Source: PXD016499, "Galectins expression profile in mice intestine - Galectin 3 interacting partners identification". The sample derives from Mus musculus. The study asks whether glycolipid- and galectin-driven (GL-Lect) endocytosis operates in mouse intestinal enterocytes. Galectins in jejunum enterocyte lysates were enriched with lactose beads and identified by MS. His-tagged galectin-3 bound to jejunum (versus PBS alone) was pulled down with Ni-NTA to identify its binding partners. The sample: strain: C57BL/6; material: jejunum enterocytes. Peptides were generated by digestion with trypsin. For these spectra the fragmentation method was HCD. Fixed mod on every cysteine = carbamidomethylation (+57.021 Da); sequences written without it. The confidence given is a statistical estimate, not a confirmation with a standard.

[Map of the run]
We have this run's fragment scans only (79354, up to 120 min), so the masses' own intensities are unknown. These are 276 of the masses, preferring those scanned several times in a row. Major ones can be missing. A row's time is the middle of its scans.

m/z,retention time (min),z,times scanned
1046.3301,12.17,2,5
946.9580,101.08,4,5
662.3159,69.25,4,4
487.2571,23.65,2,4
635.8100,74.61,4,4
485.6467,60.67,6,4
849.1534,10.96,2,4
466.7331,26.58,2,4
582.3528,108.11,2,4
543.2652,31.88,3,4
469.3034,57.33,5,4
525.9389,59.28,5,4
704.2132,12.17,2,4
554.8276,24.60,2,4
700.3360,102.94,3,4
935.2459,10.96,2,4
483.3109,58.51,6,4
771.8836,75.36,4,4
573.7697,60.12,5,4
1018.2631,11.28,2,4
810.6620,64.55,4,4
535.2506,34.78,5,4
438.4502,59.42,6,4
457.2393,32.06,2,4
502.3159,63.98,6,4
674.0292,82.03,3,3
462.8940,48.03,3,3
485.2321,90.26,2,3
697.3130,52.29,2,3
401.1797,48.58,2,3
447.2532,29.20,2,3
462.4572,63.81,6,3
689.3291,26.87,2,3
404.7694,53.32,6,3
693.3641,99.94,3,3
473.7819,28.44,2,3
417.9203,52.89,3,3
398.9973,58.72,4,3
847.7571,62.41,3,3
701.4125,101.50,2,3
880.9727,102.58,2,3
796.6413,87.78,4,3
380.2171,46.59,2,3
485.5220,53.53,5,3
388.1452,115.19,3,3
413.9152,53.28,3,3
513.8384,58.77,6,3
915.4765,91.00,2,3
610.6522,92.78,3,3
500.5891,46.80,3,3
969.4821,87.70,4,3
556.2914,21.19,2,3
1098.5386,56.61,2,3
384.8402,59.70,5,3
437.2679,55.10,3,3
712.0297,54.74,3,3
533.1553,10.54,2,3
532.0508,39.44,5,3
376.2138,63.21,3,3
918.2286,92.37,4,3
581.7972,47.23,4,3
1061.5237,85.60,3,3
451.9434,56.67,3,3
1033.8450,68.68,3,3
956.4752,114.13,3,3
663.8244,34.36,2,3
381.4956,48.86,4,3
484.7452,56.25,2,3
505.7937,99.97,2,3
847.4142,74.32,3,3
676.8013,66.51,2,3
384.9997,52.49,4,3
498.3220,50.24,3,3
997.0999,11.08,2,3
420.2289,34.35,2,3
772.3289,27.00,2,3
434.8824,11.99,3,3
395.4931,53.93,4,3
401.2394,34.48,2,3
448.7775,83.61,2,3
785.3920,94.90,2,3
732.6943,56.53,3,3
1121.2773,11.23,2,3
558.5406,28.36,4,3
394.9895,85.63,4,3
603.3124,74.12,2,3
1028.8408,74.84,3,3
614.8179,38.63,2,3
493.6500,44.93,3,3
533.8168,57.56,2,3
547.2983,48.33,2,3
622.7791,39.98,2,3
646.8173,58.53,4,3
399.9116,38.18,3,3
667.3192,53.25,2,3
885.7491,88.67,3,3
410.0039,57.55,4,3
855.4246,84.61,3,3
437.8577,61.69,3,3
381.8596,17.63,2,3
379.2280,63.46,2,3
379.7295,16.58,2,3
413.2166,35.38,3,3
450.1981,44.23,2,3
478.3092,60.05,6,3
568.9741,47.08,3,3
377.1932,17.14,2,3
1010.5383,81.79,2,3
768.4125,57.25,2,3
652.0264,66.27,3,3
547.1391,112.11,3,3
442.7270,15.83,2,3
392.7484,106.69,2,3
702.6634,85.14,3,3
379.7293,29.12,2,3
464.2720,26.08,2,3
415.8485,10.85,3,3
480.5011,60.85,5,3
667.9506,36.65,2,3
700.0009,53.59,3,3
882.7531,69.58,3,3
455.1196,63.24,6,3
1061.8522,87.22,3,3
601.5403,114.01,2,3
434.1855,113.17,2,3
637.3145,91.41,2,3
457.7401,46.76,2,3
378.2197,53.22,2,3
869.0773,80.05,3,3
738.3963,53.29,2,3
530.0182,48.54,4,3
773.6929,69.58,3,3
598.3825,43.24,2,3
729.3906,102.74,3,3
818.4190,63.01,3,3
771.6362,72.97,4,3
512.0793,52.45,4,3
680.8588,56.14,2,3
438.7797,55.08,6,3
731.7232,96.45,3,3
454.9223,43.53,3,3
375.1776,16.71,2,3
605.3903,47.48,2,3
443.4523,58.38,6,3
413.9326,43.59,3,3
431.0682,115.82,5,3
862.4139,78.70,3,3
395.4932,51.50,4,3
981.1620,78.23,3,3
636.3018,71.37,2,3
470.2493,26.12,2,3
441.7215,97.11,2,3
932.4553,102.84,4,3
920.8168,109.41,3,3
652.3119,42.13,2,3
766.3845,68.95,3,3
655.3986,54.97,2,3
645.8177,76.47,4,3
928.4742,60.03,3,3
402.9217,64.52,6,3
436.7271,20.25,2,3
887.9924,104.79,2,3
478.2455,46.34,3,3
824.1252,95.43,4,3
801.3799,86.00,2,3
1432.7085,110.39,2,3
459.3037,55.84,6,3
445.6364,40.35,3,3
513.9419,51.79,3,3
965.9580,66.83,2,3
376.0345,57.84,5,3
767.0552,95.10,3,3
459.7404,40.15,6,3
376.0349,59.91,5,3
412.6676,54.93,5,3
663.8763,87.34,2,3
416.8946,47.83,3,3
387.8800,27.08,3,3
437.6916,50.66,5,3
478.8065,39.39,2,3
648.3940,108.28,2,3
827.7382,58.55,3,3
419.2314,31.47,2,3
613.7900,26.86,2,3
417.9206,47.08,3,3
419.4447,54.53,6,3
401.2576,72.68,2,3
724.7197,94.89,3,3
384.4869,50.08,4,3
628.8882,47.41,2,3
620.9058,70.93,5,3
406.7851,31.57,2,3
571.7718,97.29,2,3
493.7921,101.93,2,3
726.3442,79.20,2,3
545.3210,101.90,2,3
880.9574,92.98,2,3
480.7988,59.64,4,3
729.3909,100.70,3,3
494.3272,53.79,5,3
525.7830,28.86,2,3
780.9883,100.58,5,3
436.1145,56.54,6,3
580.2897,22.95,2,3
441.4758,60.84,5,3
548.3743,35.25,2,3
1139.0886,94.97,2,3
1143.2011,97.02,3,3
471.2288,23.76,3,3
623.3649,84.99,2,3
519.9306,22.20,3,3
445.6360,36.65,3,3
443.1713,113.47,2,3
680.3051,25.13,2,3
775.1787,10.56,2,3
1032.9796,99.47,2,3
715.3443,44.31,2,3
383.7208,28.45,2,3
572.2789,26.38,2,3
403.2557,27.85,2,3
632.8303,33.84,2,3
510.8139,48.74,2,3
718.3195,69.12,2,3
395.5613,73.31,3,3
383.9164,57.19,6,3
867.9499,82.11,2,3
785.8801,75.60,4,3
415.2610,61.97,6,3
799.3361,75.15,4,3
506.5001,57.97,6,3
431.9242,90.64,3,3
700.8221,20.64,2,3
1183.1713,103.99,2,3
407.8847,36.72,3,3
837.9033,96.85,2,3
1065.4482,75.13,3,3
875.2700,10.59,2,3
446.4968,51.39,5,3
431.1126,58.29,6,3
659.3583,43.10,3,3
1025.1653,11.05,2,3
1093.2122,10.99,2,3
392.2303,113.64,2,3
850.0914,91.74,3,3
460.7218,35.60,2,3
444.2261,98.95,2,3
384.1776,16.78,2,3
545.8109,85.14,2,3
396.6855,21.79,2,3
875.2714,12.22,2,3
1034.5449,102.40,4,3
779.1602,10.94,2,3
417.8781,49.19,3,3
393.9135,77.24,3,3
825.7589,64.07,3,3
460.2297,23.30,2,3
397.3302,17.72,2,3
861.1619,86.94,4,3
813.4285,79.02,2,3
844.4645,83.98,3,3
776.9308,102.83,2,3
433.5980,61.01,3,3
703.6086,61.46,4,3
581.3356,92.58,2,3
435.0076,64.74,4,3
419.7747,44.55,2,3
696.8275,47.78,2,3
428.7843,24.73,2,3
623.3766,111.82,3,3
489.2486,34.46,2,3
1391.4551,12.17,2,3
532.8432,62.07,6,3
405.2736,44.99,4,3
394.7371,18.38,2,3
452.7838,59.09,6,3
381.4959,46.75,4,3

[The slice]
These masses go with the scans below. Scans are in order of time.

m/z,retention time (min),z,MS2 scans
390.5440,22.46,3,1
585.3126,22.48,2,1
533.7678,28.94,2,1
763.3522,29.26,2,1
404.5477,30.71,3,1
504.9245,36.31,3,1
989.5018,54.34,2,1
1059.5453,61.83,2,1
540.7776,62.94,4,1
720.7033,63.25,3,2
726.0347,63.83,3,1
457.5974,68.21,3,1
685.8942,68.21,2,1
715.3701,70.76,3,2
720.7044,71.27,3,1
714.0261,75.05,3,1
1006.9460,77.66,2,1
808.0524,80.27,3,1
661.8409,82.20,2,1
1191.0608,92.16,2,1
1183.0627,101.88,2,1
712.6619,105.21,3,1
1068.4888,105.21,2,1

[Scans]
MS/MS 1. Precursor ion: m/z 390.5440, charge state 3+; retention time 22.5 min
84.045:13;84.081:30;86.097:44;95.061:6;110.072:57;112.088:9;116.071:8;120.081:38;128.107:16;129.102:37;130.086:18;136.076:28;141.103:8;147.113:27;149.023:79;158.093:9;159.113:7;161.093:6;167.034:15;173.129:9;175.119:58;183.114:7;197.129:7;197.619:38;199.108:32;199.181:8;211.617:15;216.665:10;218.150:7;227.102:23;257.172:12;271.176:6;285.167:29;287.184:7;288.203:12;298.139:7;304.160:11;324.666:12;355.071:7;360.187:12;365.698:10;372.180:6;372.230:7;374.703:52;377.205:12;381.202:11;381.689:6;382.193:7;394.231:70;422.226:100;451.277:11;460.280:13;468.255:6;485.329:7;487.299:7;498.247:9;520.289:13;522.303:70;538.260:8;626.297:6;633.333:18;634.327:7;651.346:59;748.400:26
Fragment ions: y1 (175.119) | y2 (288.203) | y4 (522.303) | y5 (651.346) | y6 (748.400) | y6 2+ (374.703) | b3 (285.167) | b4 (422.226) | b4 2+ (211.617) | b6 2+ (324.666) | b7 2+ (360.187) | y1-NH3 (158.093) | y2-NH3 (271.176) | y5-H2O (633.333) | y6-H2O 2+ (365.698) | a3 (257.172) | a4 (394.231) | internal-PE-CO (199.108) | internal-PE (227.102) | internal-PEA (298.139) | imm E-H2O (84.045) | imm L/I (86.097) | imm H (110.072) | imm R-NH3 (112.088) | imm Y (136.076)
Best candidate: RGAHPEAYLR (confident)

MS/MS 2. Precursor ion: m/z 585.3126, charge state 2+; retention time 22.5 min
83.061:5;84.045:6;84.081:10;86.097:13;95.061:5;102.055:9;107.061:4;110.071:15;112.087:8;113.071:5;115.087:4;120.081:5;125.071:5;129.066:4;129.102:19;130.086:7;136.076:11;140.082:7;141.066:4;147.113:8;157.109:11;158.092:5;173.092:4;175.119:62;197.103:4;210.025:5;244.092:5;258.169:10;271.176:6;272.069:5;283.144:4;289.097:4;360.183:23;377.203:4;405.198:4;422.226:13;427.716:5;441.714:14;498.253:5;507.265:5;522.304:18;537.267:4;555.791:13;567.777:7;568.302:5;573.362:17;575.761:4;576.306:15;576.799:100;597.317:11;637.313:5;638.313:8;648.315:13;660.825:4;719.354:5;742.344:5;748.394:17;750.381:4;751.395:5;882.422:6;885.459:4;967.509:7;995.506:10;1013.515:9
The same neutral mass as scan 1, in a different charge state and at about the same time. Recurring here: that scan's b4, b7 2+, y1, y4 and y6.
Fragment ions: y1 (175.119) | y4 (522.304) | y6 (748.394) | y7 (885.459) | y9 (1013.515) | y9 2+ (507.265) | b4 (422.226) | b6 (648.315) | b7 (719.354) | b7 2+ (360.183) | b8 (882.422) | b8 2+ (441.714) | b9 (995.506) | b9 2+ (498.253) | y1-H2O (157.109) | y1-NH3 (158.092) | y2-NH3 (271.176) | b2-NH3 (197.103) | b4-NH3 (405.198) | a9 (967.509) | precursor-H2O 2+ (576.306) | precursor-NH3 2+ (576.799) | internal-GA (129.066) | imm E-H2O (84.045) | imm L/I (86.097) | imm E (102.055) | imm H (110.071) | imm R-NH3 (112.087) | imm Y (136.076)
Best candidate: RGAHPEAYLR (confident)

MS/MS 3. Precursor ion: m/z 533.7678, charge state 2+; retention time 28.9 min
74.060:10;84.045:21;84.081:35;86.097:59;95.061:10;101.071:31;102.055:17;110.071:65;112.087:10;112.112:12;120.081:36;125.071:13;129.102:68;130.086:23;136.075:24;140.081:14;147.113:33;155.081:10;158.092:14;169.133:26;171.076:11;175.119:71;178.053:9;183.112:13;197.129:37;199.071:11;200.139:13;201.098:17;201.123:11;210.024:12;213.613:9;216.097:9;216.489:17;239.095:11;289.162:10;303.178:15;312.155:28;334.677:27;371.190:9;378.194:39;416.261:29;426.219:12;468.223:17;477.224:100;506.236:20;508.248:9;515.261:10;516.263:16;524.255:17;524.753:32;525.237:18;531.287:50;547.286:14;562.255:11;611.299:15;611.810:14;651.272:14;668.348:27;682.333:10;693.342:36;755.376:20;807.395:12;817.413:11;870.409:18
Fragment ions: y1 (175.119) | y2 (303.178) | y3 (416.261) | y4 (531.287) | y5 (668.348) | y5 2+ (334.677) | y6 (755.376) | y6 2+ (378.194) | y7 (870.409) | b2 (197.129) | b3 (312.155) | b6 (651.272) | y1-NH3 (158.092) | a1 (112.112) | a2 (169.133) | imm Q-NH3 (84.045) | imm L/I (86.097) | imm Q (101.071) | imm H (110.071) | imm R-NH3 (112.087)
Best candidate: (+26.02)-LGDSHDLQR (likely)

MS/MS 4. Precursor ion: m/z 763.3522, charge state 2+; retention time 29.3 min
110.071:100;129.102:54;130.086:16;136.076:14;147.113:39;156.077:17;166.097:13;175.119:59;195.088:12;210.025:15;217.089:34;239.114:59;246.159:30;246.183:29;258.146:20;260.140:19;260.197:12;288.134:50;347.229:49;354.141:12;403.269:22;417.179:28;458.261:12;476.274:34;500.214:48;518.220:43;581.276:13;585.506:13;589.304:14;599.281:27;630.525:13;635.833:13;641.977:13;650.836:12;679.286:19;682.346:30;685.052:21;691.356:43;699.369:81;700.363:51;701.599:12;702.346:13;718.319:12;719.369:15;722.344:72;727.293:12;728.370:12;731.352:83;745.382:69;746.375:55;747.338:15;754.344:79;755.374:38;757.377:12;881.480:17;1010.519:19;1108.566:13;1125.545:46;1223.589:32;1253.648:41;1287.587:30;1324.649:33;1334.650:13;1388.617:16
Fragment ions: y1 (175.119) | y11 (1287.587) | b2 (239.114) | b3 (354.141) | y10-CH4SO (1108.566) | y11-CH4SO (1223.589) | precursor-CH4SO 2+ (731.352) | precursor-H2O 2+ (754.344) | imm H (110.071) | imm Y (136.076)
Best candidate: HTDTEM(+15.99)TGYVVTR (probable)

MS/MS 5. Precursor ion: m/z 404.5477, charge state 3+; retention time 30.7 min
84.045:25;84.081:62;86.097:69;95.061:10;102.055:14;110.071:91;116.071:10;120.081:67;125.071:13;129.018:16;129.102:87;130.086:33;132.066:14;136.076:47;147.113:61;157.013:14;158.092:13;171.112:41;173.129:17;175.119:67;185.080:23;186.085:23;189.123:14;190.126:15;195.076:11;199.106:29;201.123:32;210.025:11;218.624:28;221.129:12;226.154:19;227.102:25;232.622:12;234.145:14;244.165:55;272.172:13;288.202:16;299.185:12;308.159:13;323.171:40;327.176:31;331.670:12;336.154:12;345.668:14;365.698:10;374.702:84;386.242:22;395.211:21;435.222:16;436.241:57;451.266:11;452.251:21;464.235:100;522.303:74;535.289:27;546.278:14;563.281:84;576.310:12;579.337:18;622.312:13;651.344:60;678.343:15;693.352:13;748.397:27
Against scan 2, the neutral mass is about 42.01 Da heavier. Recurring here: scan 2's y1, y4 and y6. Shifted by that mass: scan 2's b4 to 464.235.
Fragment ions: y1 (175.119) | y2 (288.202) | y3 (451.266) | y4 (522.303) | y5 (651.344) | y6 (748.397) | y6 2+ (374.702) | b3 (327.176) | b4 (464.235) | b4 2+ (232.622) | b6 2+ (345.668) | y1-NH3 (158.092) | y6-H2O 2+ (365.698) | a3 (299.185) | a4 (436.241) | imm E-H2O (84.045) | imm L/I (86.097) | imm E (102.055) | imm H (110.071) | imm Y (136.076)
Best candidate: (+42.01)-RGAHPEAYLR (probable)

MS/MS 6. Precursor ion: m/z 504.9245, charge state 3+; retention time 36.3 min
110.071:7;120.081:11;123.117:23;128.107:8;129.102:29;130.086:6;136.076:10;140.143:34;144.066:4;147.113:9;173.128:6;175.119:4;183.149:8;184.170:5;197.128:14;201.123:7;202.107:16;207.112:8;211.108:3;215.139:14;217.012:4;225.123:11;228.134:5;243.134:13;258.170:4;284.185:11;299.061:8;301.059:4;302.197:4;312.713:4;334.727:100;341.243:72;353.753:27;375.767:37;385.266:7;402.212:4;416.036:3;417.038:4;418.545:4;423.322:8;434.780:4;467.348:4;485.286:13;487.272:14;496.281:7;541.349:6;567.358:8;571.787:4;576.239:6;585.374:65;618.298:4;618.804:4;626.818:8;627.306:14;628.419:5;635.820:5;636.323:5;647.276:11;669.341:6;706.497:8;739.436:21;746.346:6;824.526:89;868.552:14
Fragment ions: no assignments
Best candidate: none found

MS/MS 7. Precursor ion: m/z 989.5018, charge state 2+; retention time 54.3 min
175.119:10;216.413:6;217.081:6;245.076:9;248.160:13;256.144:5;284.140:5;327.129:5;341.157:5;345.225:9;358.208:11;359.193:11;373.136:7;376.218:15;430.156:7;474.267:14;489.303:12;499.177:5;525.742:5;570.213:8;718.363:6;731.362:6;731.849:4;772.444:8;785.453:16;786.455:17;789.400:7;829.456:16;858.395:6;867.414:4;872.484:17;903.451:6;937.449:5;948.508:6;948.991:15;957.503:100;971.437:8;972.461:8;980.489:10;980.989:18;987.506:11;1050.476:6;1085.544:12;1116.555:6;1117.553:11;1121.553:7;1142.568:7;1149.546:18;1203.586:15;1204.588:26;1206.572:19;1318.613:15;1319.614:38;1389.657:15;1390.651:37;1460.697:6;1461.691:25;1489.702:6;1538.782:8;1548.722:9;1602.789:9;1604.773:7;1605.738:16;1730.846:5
Fragment ions: y2 (248.160) | y3 (376.218) | y4 (489.303) | y7 (829.456) | b6 (718.363) | b7 (789.400) | b8 (903.451) | b9 (1050.476) | b9 2+ (525.742) | b10 (1149.546) | b11 (1206.572) | b13 (1489.702) | b14 (1602.789) | b15 (1730.846) | y3-H2O (358.208) | y3-NH3 (359.193) | b10-CH4SO (1085.544) | b11-CH4SO (1142.568) | b14-CH4SO (1538.782) | a10 (1121.553) | precursor-CH4SO 2+ (957.503) | precursor-H2O 2+ (980.489) | precursor-NH3 2+ (980.989)
Best candidate: RQFASQANM(+15.99)VGPWIQTK (confident)
Likely co-fragmented peptide: DEQGSAADSEDSPTIEAVR [z=2] - y1 (175.119) | b2 (245.076) | y3 (345.225) | b3 (373.136) | b4 (430.156) | y4 (474.267) | y7 (785.453) | y8 (872.484) | y9 (987.506) | y10 (1116.555) | y11 (1203.586) | y12 (1318.613) | y13 (1389.657)

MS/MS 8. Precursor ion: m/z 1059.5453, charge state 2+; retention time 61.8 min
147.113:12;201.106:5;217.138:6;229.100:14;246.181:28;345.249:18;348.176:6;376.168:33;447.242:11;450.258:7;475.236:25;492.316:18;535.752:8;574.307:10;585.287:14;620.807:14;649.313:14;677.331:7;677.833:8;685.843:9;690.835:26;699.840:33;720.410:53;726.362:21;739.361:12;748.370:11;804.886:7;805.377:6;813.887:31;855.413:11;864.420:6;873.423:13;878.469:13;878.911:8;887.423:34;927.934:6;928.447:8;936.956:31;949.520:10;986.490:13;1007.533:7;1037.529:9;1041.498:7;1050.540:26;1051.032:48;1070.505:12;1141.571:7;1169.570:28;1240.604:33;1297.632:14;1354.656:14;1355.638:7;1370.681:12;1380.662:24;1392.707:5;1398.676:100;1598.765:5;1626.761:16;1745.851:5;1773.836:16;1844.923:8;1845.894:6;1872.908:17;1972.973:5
Fragment ions: y1 (147.113) | y2 (246.181) | y3 (345.249) | y4 (492.316) | y6 (720.410) | y8 (878.469) | y9 (949.520) | y13 (1392.707) | b4 (450.258) | b6 (726.362) | b7 (855.413) | b9 (1070.505) | b9 2+ (535.752) | b10 (1169.570) | b10 2+ (585.287) | b11 (1240.604) | b11 2+ (620.807) | b12 (1297.632) | b12 2+ (649.313) | b13 (1398.676) | b13 2+ (699.840) | b14 2+ (748.370) | b15 (1626.761) | b15 2+ (813.887) | b16 (1773.836) | b16 2+ (887.423) | b17 (1872.908) | b17 2+ (936.956) | b18 2+ (986.490) | b13-H2O (1380.662) | b13-H2O 2+ (690.835) | b14-H2O 2+ (739.361) | b15-H2O 2+ (804.886) | b15-NH3 2+ (805.377) | b16-NH3 2+ (878.911) | b17-NH3 2+ (928.447) | a10 (1141.571) | a13 (1370.681) | a15 (1598.765) | a16 (1745.851) | precursor-H2O 2+ (1050.540) | precursor-NH3 2+ (1051.032) | internal-PM-CO (201.106) | internal-PM (229.100) | internal-PMF (376.168) | internal-PMFV (475.236) | internal-PMFVV (574.307)
Best candidate: RGHVFEESQVAGTPMFVVK (confident)

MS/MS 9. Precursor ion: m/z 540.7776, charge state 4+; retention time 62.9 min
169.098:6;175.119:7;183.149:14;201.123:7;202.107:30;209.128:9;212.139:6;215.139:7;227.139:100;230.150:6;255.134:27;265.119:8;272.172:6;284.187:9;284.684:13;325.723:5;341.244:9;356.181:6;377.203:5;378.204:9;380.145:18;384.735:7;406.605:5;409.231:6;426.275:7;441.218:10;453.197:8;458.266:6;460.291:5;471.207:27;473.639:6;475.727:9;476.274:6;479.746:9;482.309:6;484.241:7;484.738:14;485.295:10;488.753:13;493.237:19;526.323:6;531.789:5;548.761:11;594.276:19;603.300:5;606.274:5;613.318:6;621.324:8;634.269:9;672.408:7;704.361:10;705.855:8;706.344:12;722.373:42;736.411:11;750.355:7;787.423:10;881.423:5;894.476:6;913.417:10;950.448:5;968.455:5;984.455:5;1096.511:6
Fragment ions: y6 (736.411) | y8 (894.476) | b3 (377.203) | b4 (476.274) | b7 (881.423) | b7 2+ (441.218) | b8 (968.455) | b8 2+ (484.738) | b9 (1096.511) | b9 2+ (548.761) | y6-CH4SO (672.408) | b4-H2O (458.266) | b8-H2O (950.448) | b8-H2O 2+ (475.727)
Best candidate: (+26.02)-RGHVFEESQVAGTPM(+15.99)FVVK (unlikely)

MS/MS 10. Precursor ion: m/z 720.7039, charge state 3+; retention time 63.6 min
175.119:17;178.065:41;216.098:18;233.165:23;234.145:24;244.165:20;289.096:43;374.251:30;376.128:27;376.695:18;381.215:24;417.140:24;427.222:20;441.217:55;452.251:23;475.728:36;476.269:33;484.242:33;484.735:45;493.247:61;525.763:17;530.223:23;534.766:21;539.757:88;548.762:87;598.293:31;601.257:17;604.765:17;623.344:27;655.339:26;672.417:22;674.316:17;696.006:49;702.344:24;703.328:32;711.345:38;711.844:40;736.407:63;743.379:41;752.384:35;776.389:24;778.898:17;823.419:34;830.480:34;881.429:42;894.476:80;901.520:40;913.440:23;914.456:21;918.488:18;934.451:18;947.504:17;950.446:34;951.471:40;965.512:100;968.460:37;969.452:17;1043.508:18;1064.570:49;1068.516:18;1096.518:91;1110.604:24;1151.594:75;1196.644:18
Fragment ions: y6 (736.407) | y8 (894.476) | y9 (965.512) | b4 (476.269) | b5 (623.344) | b6 (752.384) | b6 2+ (376.695) | b7 (881.429) | b7 2+ (441.217) | b8 (968.460) | b8 2+ (484.735) | b9 (1096.518) | b9 2+ (548.762) | b10 2+ (598.293) | y8-CH4SO (830.480) | y9-CH4SO (901.520) | y9-H2O (947.504) | b8-H2O (950.446) | b8-H2O 2+ (475.728) | b9-H2O 2+ (539.757) | a9 (1068.516) | internal-SQ (216.098) | internal-M(+15.99)FVV (493.247)
Best candidate: (+26.02)-RGHVFEESQVAGTPM(+15.99)FVVK (possible)

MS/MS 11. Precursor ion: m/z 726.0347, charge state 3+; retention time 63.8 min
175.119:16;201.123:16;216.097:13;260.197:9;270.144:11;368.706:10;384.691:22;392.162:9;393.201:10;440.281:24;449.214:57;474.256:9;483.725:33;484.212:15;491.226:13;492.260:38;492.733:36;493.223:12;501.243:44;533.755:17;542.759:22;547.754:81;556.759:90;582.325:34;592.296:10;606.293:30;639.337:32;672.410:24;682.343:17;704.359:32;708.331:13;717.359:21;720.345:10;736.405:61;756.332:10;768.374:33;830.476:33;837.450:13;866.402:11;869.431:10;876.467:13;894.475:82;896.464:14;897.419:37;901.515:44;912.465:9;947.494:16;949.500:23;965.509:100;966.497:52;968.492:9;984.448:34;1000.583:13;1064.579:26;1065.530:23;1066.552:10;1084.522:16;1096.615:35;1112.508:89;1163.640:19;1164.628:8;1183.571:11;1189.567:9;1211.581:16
Fragment ions: y6 (736.405) | y6 2+ (368.706) | y7 (837.450) | y8 (894.475) | y9 (965.509) | y10 (1064.579) | b3 (393.201) | b5 (639.337) | b6 (768.374) | b6 2+ (384.691) | b7 (897.419) | b7 2+ (449.214) | b8 (984.448) | b8 2+ (492.733) | b9 (1112.508) | b9 2+ (556.759) | b10 (1211.581) | b10 2+ (606.293) | y6-CH4SO (672.410) | y8-CH4SO (830.476) | y8-H2O (876.467) | y9-CH4SO (901.515) | y9-H2O (947.494) | y10-CH4SO (1000.583) | b4-H2O (474.256) | b8-H2O 2+ (483.725) | b8-NH3 2+ (484.212) | b9-H2O 2+ (547.754) | a7 (869.431) | a9 (1084.522) | internal-SQ (216.097) | internal-PM(+15.99)F (392.162)
Best candidate: (+42.01)-RGHVFEESQVAGTPM(+15.99)FVVK (likely)

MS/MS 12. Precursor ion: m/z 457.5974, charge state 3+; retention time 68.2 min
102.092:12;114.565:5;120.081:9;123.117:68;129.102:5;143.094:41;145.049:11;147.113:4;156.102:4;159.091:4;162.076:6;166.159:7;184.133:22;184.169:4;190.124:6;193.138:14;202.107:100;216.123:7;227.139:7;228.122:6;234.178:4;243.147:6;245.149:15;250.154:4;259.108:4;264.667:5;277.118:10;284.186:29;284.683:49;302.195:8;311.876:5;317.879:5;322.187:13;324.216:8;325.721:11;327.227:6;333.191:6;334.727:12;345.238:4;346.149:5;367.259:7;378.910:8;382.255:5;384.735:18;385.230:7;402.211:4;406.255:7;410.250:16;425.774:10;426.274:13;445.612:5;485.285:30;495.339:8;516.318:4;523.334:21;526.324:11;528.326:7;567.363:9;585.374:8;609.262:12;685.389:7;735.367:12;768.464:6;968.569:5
Fragment ions: y1 (147.113) | y2 (333.191) | y6 (735.367) | b4 (410.250) | b5 (523.334) | y1-H2O (129.102) | a4 (382.255) | a5 (495.339) | imm W (159.091)
Best candidate: RPGVLLSSDLWK (probable)

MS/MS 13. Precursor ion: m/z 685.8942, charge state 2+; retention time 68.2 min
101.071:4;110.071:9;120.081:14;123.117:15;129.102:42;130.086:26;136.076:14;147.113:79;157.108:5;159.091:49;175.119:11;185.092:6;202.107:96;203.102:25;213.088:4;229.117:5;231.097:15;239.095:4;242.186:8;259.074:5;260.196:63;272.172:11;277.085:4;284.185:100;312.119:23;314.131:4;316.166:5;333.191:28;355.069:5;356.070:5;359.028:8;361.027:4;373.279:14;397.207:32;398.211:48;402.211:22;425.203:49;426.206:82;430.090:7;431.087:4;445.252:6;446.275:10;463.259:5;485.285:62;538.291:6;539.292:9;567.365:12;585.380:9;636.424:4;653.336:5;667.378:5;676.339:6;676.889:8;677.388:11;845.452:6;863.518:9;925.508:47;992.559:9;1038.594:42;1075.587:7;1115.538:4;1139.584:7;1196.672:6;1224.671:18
Fragment ions: y1 (147.113) | y2 (333.191) | y3 (446.275) | b6 (636.424) | b9 (925.508) | b9 2+ (463.259) | b10 (1038.594) | b11 (1224.671) | y1-H2O (129.102) | y1-NH3 (130.086) | y2-NH3 (316.166) | y11-H2O (1196.672) | precursor-H2O 2+ (676.889) | imm W (159.091) | precursor-H2O 2+ isotope (677.388)
Best candidate: RPGVLLSSDLWK (probable)

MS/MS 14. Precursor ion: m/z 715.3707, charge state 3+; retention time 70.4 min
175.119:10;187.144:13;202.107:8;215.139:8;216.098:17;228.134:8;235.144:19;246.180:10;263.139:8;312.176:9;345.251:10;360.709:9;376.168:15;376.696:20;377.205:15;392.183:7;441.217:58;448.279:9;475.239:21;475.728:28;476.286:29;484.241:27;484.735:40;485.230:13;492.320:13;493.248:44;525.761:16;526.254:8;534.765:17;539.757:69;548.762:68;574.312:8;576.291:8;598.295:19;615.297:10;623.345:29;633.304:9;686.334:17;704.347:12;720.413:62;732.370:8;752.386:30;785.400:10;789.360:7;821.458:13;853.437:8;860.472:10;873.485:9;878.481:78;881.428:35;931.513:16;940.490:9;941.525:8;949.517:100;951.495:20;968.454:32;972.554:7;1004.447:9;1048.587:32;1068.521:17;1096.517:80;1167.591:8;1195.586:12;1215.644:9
Relative to scan 8, the neutral mass is about 26.01 Da heavier. Recurring here: scan 8's y2, y3, y4, y6, y8 and y9. Moved by the same mass, divided by the ion's charge: scan 8's b6 to 752.386, b7 to 881.428, b9 to 1096.517, b9 2+ to 548.762, b10 to 1195.586.
Fragment ions: y2 (246.180) | y3 (345.251) | y4 (492.320) | y6 (720.413) | y6 2+ (360.709) | y7 (821.458) | y8 (878.481) | y9 (949.517) | y10 (1048.587) | b3 (377.205) | b5 (623.345) | b5 2+ (312.176) | b6 (752.386) | b6 2+ (376.696) | b7 (881.428) | b7 2+ (441.217) | b8 (968.454) | b8 2+ (484.735) | b9 (1096.517) | b9 2+ (548.762) | b10 (1195.586) | b10 2+ (598.295) | y8-H2O (860.472) | y9-H2O (931.513) | b8-H2O 2+ (475.728) | b9-H2O 2+ (539.757) | a7 (853.437) | a9 (1068.521) | a10 (1167.591) | internal-SQ (216.098) | internal-QV (228.134) | internal-PMF (376.168) | internal-PMFV (475.239)
Best candidate: (+26.02)-RGHVFEESQVAGTPMFVVK (likely)

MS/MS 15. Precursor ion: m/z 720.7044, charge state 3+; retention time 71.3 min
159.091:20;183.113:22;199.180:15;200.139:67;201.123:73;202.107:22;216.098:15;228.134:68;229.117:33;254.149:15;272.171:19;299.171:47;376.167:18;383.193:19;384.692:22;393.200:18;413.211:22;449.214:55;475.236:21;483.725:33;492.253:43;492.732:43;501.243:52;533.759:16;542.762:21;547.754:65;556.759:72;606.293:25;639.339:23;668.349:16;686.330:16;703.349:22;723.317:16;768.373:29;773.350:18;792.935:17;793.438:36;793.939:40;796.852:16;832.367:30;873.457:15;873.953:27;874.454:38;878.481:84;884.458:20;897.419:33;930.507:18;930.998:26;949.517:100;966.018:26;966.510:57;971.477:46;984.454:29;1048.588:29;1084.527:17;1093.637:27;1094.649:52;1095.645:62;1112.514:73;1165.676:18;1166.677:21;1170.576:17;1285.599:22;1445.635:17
Fragment ions: no assignments
Best candidate: unassigned

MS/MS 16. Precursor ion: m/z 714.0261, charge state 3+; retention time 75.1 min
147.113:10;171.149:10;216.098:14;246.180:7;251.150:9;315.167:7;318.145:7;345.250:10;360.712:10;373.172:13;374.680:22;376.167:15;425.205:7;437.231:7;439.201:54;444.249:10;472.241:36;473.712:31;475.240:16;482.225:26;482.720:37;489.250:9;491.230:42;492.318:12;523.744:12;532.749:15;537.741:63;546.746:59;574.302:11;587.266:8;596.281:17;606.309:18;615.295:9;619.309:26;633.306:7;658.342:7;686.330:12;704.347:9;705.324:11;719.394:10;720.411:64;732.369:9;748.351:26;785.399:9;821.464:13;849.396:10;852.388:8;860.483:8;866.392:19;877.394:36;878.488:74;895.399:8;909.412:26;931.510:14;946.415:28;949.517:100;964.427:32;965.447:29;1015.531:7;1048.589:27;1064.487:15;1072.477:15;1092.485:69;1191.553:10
Fragment ions: no assignments
Best candidate: none found

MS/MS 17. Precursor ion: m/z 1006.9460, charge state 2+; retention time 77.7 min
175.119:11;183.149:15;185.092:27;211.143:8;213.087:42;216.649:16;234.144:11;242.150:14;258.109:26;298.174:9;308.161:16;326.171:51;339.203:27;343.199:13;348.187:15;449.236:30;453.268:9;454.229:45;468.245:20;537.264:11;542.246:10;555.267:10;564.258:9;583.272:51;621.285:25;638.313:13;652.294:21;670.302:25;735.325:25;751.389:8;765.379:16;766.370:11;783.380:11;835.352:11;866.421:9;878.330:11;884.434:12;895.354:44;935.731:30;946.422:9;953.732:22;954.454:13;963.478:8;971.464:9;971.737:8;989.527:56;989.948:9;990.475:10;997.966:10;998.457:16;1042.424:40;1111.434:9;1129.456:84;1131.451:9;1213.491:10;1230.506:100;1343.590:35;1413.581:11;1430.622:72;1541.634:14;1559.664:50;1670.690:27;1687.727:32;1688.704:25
Fragment ions: y2 (234.144) | y3 (348.187) | y4 (449.236) | y5 (564.258) | y6 (621.285) | y7 (735.325) | y8 (895.354) | y9 (1042.424) | y10 (1129.456) | y11 (1230.506) | y12 (1343.590) | y13 (1430.622) | y14 (1559.664) | y15 (1687.727) | b2 (213.087) | b3 (326.171) | b4 (454.229) | b5 (583.272) | b6 (670.302) | b7 (783.380) | b8 (884.434) | b9 (971.464) | y8-NH3 (878.330) | y13-NH3 (1413.581) | y15-NH3 (1670.690) | y15-H2O 2+ (835.352) | b3-H2O (308.161) | b6-H2O (652.294) | b7-H2O (765.379) | b8-H2O (866.421) | a2 (185.092) | a3 (298.174) | internal-PI-CO (183.149) | internal-PI (211.143) | internal-IQ (242.150) | internal-QE (258.109) | internal-PIQ (339.203) | internal-PIQE (468.245)
Best candidate: DPIQESLTSFCNGDTNSK (confident)

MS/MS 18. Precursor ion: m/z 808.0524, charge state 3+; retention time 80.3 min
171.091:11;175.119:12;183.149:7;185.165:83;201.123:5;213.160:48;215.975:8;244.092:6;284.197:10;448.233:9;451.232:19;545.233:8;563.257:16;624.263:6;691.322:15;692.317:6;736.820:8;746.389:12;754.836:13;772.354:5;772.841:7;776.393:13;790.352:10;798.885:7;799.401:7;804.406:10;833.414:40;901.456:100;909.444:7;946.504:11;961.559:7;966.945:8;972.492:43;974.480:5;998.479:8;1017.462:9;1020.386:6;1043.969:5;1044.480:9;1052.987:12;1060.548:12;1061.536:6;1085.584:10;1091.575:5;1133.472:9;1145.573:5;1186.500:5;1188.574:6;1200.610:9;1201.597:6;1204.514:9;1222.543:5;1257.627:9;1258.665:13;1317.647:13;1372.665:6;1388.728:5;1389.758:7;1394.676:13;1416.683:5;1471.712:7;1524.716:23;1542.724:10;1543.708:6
Fragment ions: no assignments
Best candidate: unassigned

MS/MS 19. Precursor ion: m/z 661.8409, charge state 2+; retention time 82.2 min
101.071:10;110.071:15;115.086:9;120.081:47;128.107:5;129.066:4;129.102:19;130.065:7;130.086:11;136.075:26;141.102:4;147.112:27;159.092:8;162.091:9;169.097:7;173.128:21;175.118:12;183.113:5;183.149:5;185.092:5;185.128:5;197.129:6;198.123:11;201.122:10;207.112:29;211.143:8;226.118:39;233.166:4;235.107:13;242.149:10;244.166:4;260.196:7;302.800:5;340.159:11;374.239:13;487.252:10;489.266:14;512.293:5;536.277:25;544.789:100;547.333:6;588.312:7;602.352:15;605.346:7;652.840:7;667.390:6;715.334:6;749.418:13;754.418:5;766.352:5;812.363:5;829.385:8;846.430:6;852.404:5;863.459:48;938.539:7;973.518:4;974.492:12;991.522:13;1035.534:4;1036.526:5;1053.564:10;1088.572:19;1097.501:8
Fragment ions: y1 (147.112) | y2 (260.196) | y3 (374.239) | y4 (489.266) | y5 (602.352) | y6 (749.418) | y7 (863.459) | y8 (991.522) | y9 (1088.572) | y9 2+ (544.789) | b2 (235.107) | y1-H2O (129.102) | y1-NH3 (130.086) | y7-NH3 (846.430) | y8-H2O (973.518) | y8-NH3 (974.492) | y9-NH3 2+ (536.277) | a2 (207.112) | precursor-H2O 2+ (652.840) | internal-SP (185.092) | internal-PQ-CO (198.123) | internal-PQ (226.118) | internal-PQN (340.159) | imm Q (101.071) | imm F (120.081)
Best candidate: FSPQNFIDNIK (confident)

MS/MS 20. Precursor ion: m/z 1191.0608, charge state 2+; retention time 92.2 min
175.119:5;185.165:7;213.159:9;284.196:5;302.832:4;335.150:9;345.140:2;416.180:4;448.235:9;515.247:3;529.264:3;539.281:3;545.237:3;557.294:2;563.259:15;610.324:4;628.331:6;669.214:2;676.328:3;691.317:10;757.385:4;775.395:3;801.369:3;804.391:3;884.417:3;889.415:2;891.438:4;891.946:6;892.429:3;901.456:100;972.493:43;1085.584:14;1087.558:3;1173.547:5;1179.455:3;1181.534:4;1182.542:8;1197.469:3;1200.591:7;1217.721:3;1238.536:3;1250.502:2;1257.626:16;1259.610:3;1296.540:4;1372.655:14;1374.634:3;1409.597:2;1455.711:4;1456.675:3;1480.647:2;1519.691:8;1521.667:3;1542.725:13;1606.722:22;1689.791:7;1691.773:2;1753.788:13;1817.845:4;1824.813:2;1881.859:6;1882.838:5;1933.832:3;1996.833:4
Fragment ions: y1 (175.119) | y2 (335.150) | y3 (448.235) | y4 (563.259) | y5 (691.317) | y7 (901.456) | y8 (972.493) | y9 (1085.584) | y10 (1200.591) | y11 (1257.626) | y12 (1372.655) | y13 (1519.691) | y14 (1606.722) | y15 (1753.788) | y16 (1824.813) | y17 (1881.859) | b2 (213.159) | b3 (284.196) | b6 (557.294) | b7 (628.331) | b8 (775.395) | b13 (1296.540) | b15 (1480.647) | y7-NH3 (884.417) | y14-CH4SO (1542.725) | y15-CH4SO (1689.791) | y17-CH4SO (1817.845) | b6-H2O (539.281) | b7-H2O (610.324) | b8-H2O (757.385) | a2 (185.165) | precursor-NH3 2+ (1182.542) | internal-ATDG (345.140)
Best candidate: LVATDGAFSM(+15.99)DGDIAPLQDICR (confident)

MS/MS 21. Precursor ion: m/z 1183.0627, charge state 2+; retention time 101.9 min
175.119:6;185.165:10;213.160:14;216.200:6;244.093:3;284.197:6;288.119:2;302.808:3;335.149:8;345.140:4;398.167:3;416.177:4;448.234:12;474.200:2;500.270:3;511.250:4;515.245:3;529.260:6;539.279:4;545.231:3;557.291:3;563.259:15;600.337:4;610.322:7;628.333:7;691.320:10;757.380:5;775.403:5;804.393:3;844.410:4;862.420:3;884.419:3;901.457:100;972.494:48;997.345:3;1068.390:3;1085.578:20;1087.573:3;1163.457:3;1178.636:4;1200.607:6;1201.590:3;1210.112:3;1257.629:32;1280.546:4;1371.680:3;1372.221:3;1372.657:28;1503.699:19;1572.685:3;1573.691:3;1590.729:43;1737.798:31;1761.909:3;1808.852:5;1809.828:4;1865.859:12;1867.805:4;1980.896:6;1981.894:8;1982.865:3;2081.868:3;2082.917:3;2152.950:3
Compared with scan 20, this peptide measures about 16.00 Da lighter. Recurring here: scan 20's y4, y5, y7, y8, y9, y10, y11 and y12. Shifted by that mass: that scan's b13 to 1280.546, y13 to 1503.699, y14 to 1590.729, y15 to 1737.798, y16 to 1808.852.
Fragment ions: y1 (175.119) | y2 (335.149) | y3 (448.234) | y4 (563.259) | y5 (691.320) | y6 (804.393) | y7 (901.457) | y8 (972.494) | y9 (1085.578) | y10 (1200.607) | y11 (1257.629) | y12 (1372.657) | y13 (1503.699) | y14 (1590.729) | y15 (1737.798) | y16 (1808.852) | y17 (1865.859) | y18 (1980.896) | y20 (2152.950) | b2 (213.160) | b3 (284.197) | b5 (500.270) | b6 (557.291) | b7 (628.333) | b8 (775.403) | b9 (862.420) | b13 (1280.546) | y7-NH3 (884.419) | y14-NH3 (1573.691) | b6-H2O (539.279) | b7-H2O (610.322) | b8-H2O (757.380) | b9-H2O (844.410) | a2 (185.165) | a7 (600.337) | internal-QD (244.093) | internal-ATD (288.119) | internal-ATDG (345.140) | y18 isotope (1981.894)
Best candidate: LVATDGAFSMDGDIAPLQDICR (confident)

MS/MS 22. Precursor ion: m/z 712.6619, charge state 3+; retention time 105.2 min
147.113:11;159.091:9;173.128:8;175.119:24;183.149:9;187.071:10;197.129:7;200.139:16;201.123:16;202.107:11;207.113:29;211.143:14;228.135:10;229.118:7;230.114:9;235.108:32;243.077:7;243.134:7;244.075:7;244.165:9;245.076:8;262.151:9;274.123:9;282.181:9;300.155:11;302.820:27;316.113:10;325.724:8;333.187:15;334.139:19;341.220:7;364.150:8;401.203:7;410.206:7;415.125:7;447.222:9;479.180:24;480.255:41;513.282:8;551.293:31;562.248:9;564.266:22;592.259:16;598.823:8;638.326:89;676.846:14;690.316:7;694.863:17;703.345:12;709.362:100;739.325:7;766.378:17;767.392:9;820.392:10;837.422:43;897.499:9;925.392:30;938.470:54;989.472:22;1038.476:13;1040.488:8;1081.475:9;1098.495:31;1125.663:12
Fragment ions: y1 (175.119) | y2 (262.151) | y3 (333.187) | y4 (480.255) | y5 (551.293) | y6 (638.326) | y7 (709.362) | y8 (837.422) | y9 (938.470) | y10 (1098.495) | b2 (235.108) | b3 (364.150) | b4 (479.180) | b5 (592.259) | b6 (739.325) | b8 (925.392) | b9 (1038.476) | y8-NH3 (820.392) | y8-H2O 2+ (410.206) | y10-NH3 (1081.475) | y13-H2O 2+ (690.316) | a2 (207.113) | a5 (564.266) | internal-GE (187.071) | internal-DI-CO (201.123) | internal-DI (229.118) | internal-TQ (230.114) | internal-EI (243.134) | internal-ED (245.076) | internal-IC (274.123) | internal-GEI (300.155) | internal-AED (316.113) | internal-FGE (334.139) | internal-IFGE (447.222)
Best candidate: YAEDIFGEICTQASAFASR (confident)

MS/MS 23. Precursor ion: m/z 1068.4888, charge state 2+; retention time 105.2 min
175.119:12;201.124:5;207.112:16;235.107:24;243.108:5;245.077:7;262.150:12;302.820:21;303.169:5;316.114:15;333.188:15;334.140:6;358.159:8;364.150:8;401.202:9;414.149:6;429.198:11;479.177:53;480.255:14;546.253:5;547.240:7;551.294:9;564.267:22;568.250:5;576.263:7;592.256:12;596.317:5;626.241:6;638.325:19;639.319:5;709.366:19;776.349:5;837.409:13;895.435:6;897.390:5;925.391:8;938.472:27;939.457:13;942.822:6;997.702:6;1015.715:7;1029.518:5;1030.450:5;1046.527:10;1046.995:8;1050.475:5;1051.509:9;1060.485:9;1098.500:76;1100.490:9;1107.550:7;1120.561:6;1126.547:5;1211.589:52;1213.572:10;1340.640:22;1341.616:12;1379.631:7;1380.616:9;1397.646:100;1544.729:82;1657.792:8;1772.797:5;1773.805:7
The same neutral mass as scan 22, at another charge and at about the same time. The peaks in common include scan 22's y3, y4, y5, y6, y7, y8, y9 and y10.
Fragment ions: y1 (175.119) | y2 (262.150) | y3 (333.188) | y4 (480.255) | y5 (551.294) | y6 (638.325) | y7 (709.366) | y8 (837.409) | y9 (938.472) | y10 (1098.500) | y11 (1211.589) | y12 (1340.640) | y13 (1397.646) | y14 (1544.729) | y15 (1657.792) | b2 (235.107) | b3 (364.150) | b4 (479.177) | b5 (592.256) | b8 (925.391) | y13-H2O (1379.631) | y13-NH3 (1380.616) | a2 (207.112) | a5 (564.267) | internal-ED (245.077) | internal-AED (316.114) | internal-FGE (334.140) | internal-EDI (358.159) | internal-AEDI (429.198)
Best candidate: YAEDIFGEICTQASAFASR (confident)

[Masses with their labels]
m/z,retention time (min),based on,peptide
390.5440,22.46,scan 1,RGAHPEAYLR
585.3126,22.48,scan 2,RGAHPEAYLR
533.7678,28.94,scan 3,(+26.02)-LGDSHDLQR (uncertain)
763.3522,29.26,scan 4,HTDTEM(+15.99)TGYVVTR
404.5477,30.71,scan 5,(+42.01)-RGAHPEAYLR
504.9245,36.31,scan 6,unknown
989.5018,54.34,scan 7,RQFASQANM(+15.99)VGPWIQTK
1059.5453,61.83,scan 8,RGHVFEESQVAGTPMFVVK
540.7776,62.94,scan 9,(+26.02)-RGHVFEESQVAGTPM(+15.99)FVVK (only a guess)
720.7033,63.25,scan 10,(+26.02)-RGHVFEESQVAGTPM(+15.99)FVVK (uncertain)
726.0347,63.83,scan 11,(+42.01)-RGHVFEESQVAGTPM(+15.99)FVVK (uncertain)
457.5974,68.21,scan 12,RPGVLLSSDLWK
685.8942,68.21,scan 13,RPGVLLSSDLWK
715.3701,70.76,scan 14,(+26.02)-RGHVFEESQVAGTPMFVVK (uncertain)
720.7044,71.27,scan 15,unknown
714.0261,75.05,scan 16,unknown
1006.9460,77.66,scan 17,DPIQESLTSFCNGDTNSK
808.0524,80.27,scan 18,unknown
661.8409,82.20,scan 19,FSPQNFIDNIK
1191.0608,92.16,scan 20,LVATDGAFSM(+15.99)DGDIAPLQDICR
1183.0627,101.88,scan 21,LVATDGAFSMDGDIAPLQDICR
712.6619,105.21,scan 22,YAEDIFGEICTQASAFASR
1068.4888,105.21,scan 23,YAEDIFGEICTQASAFASR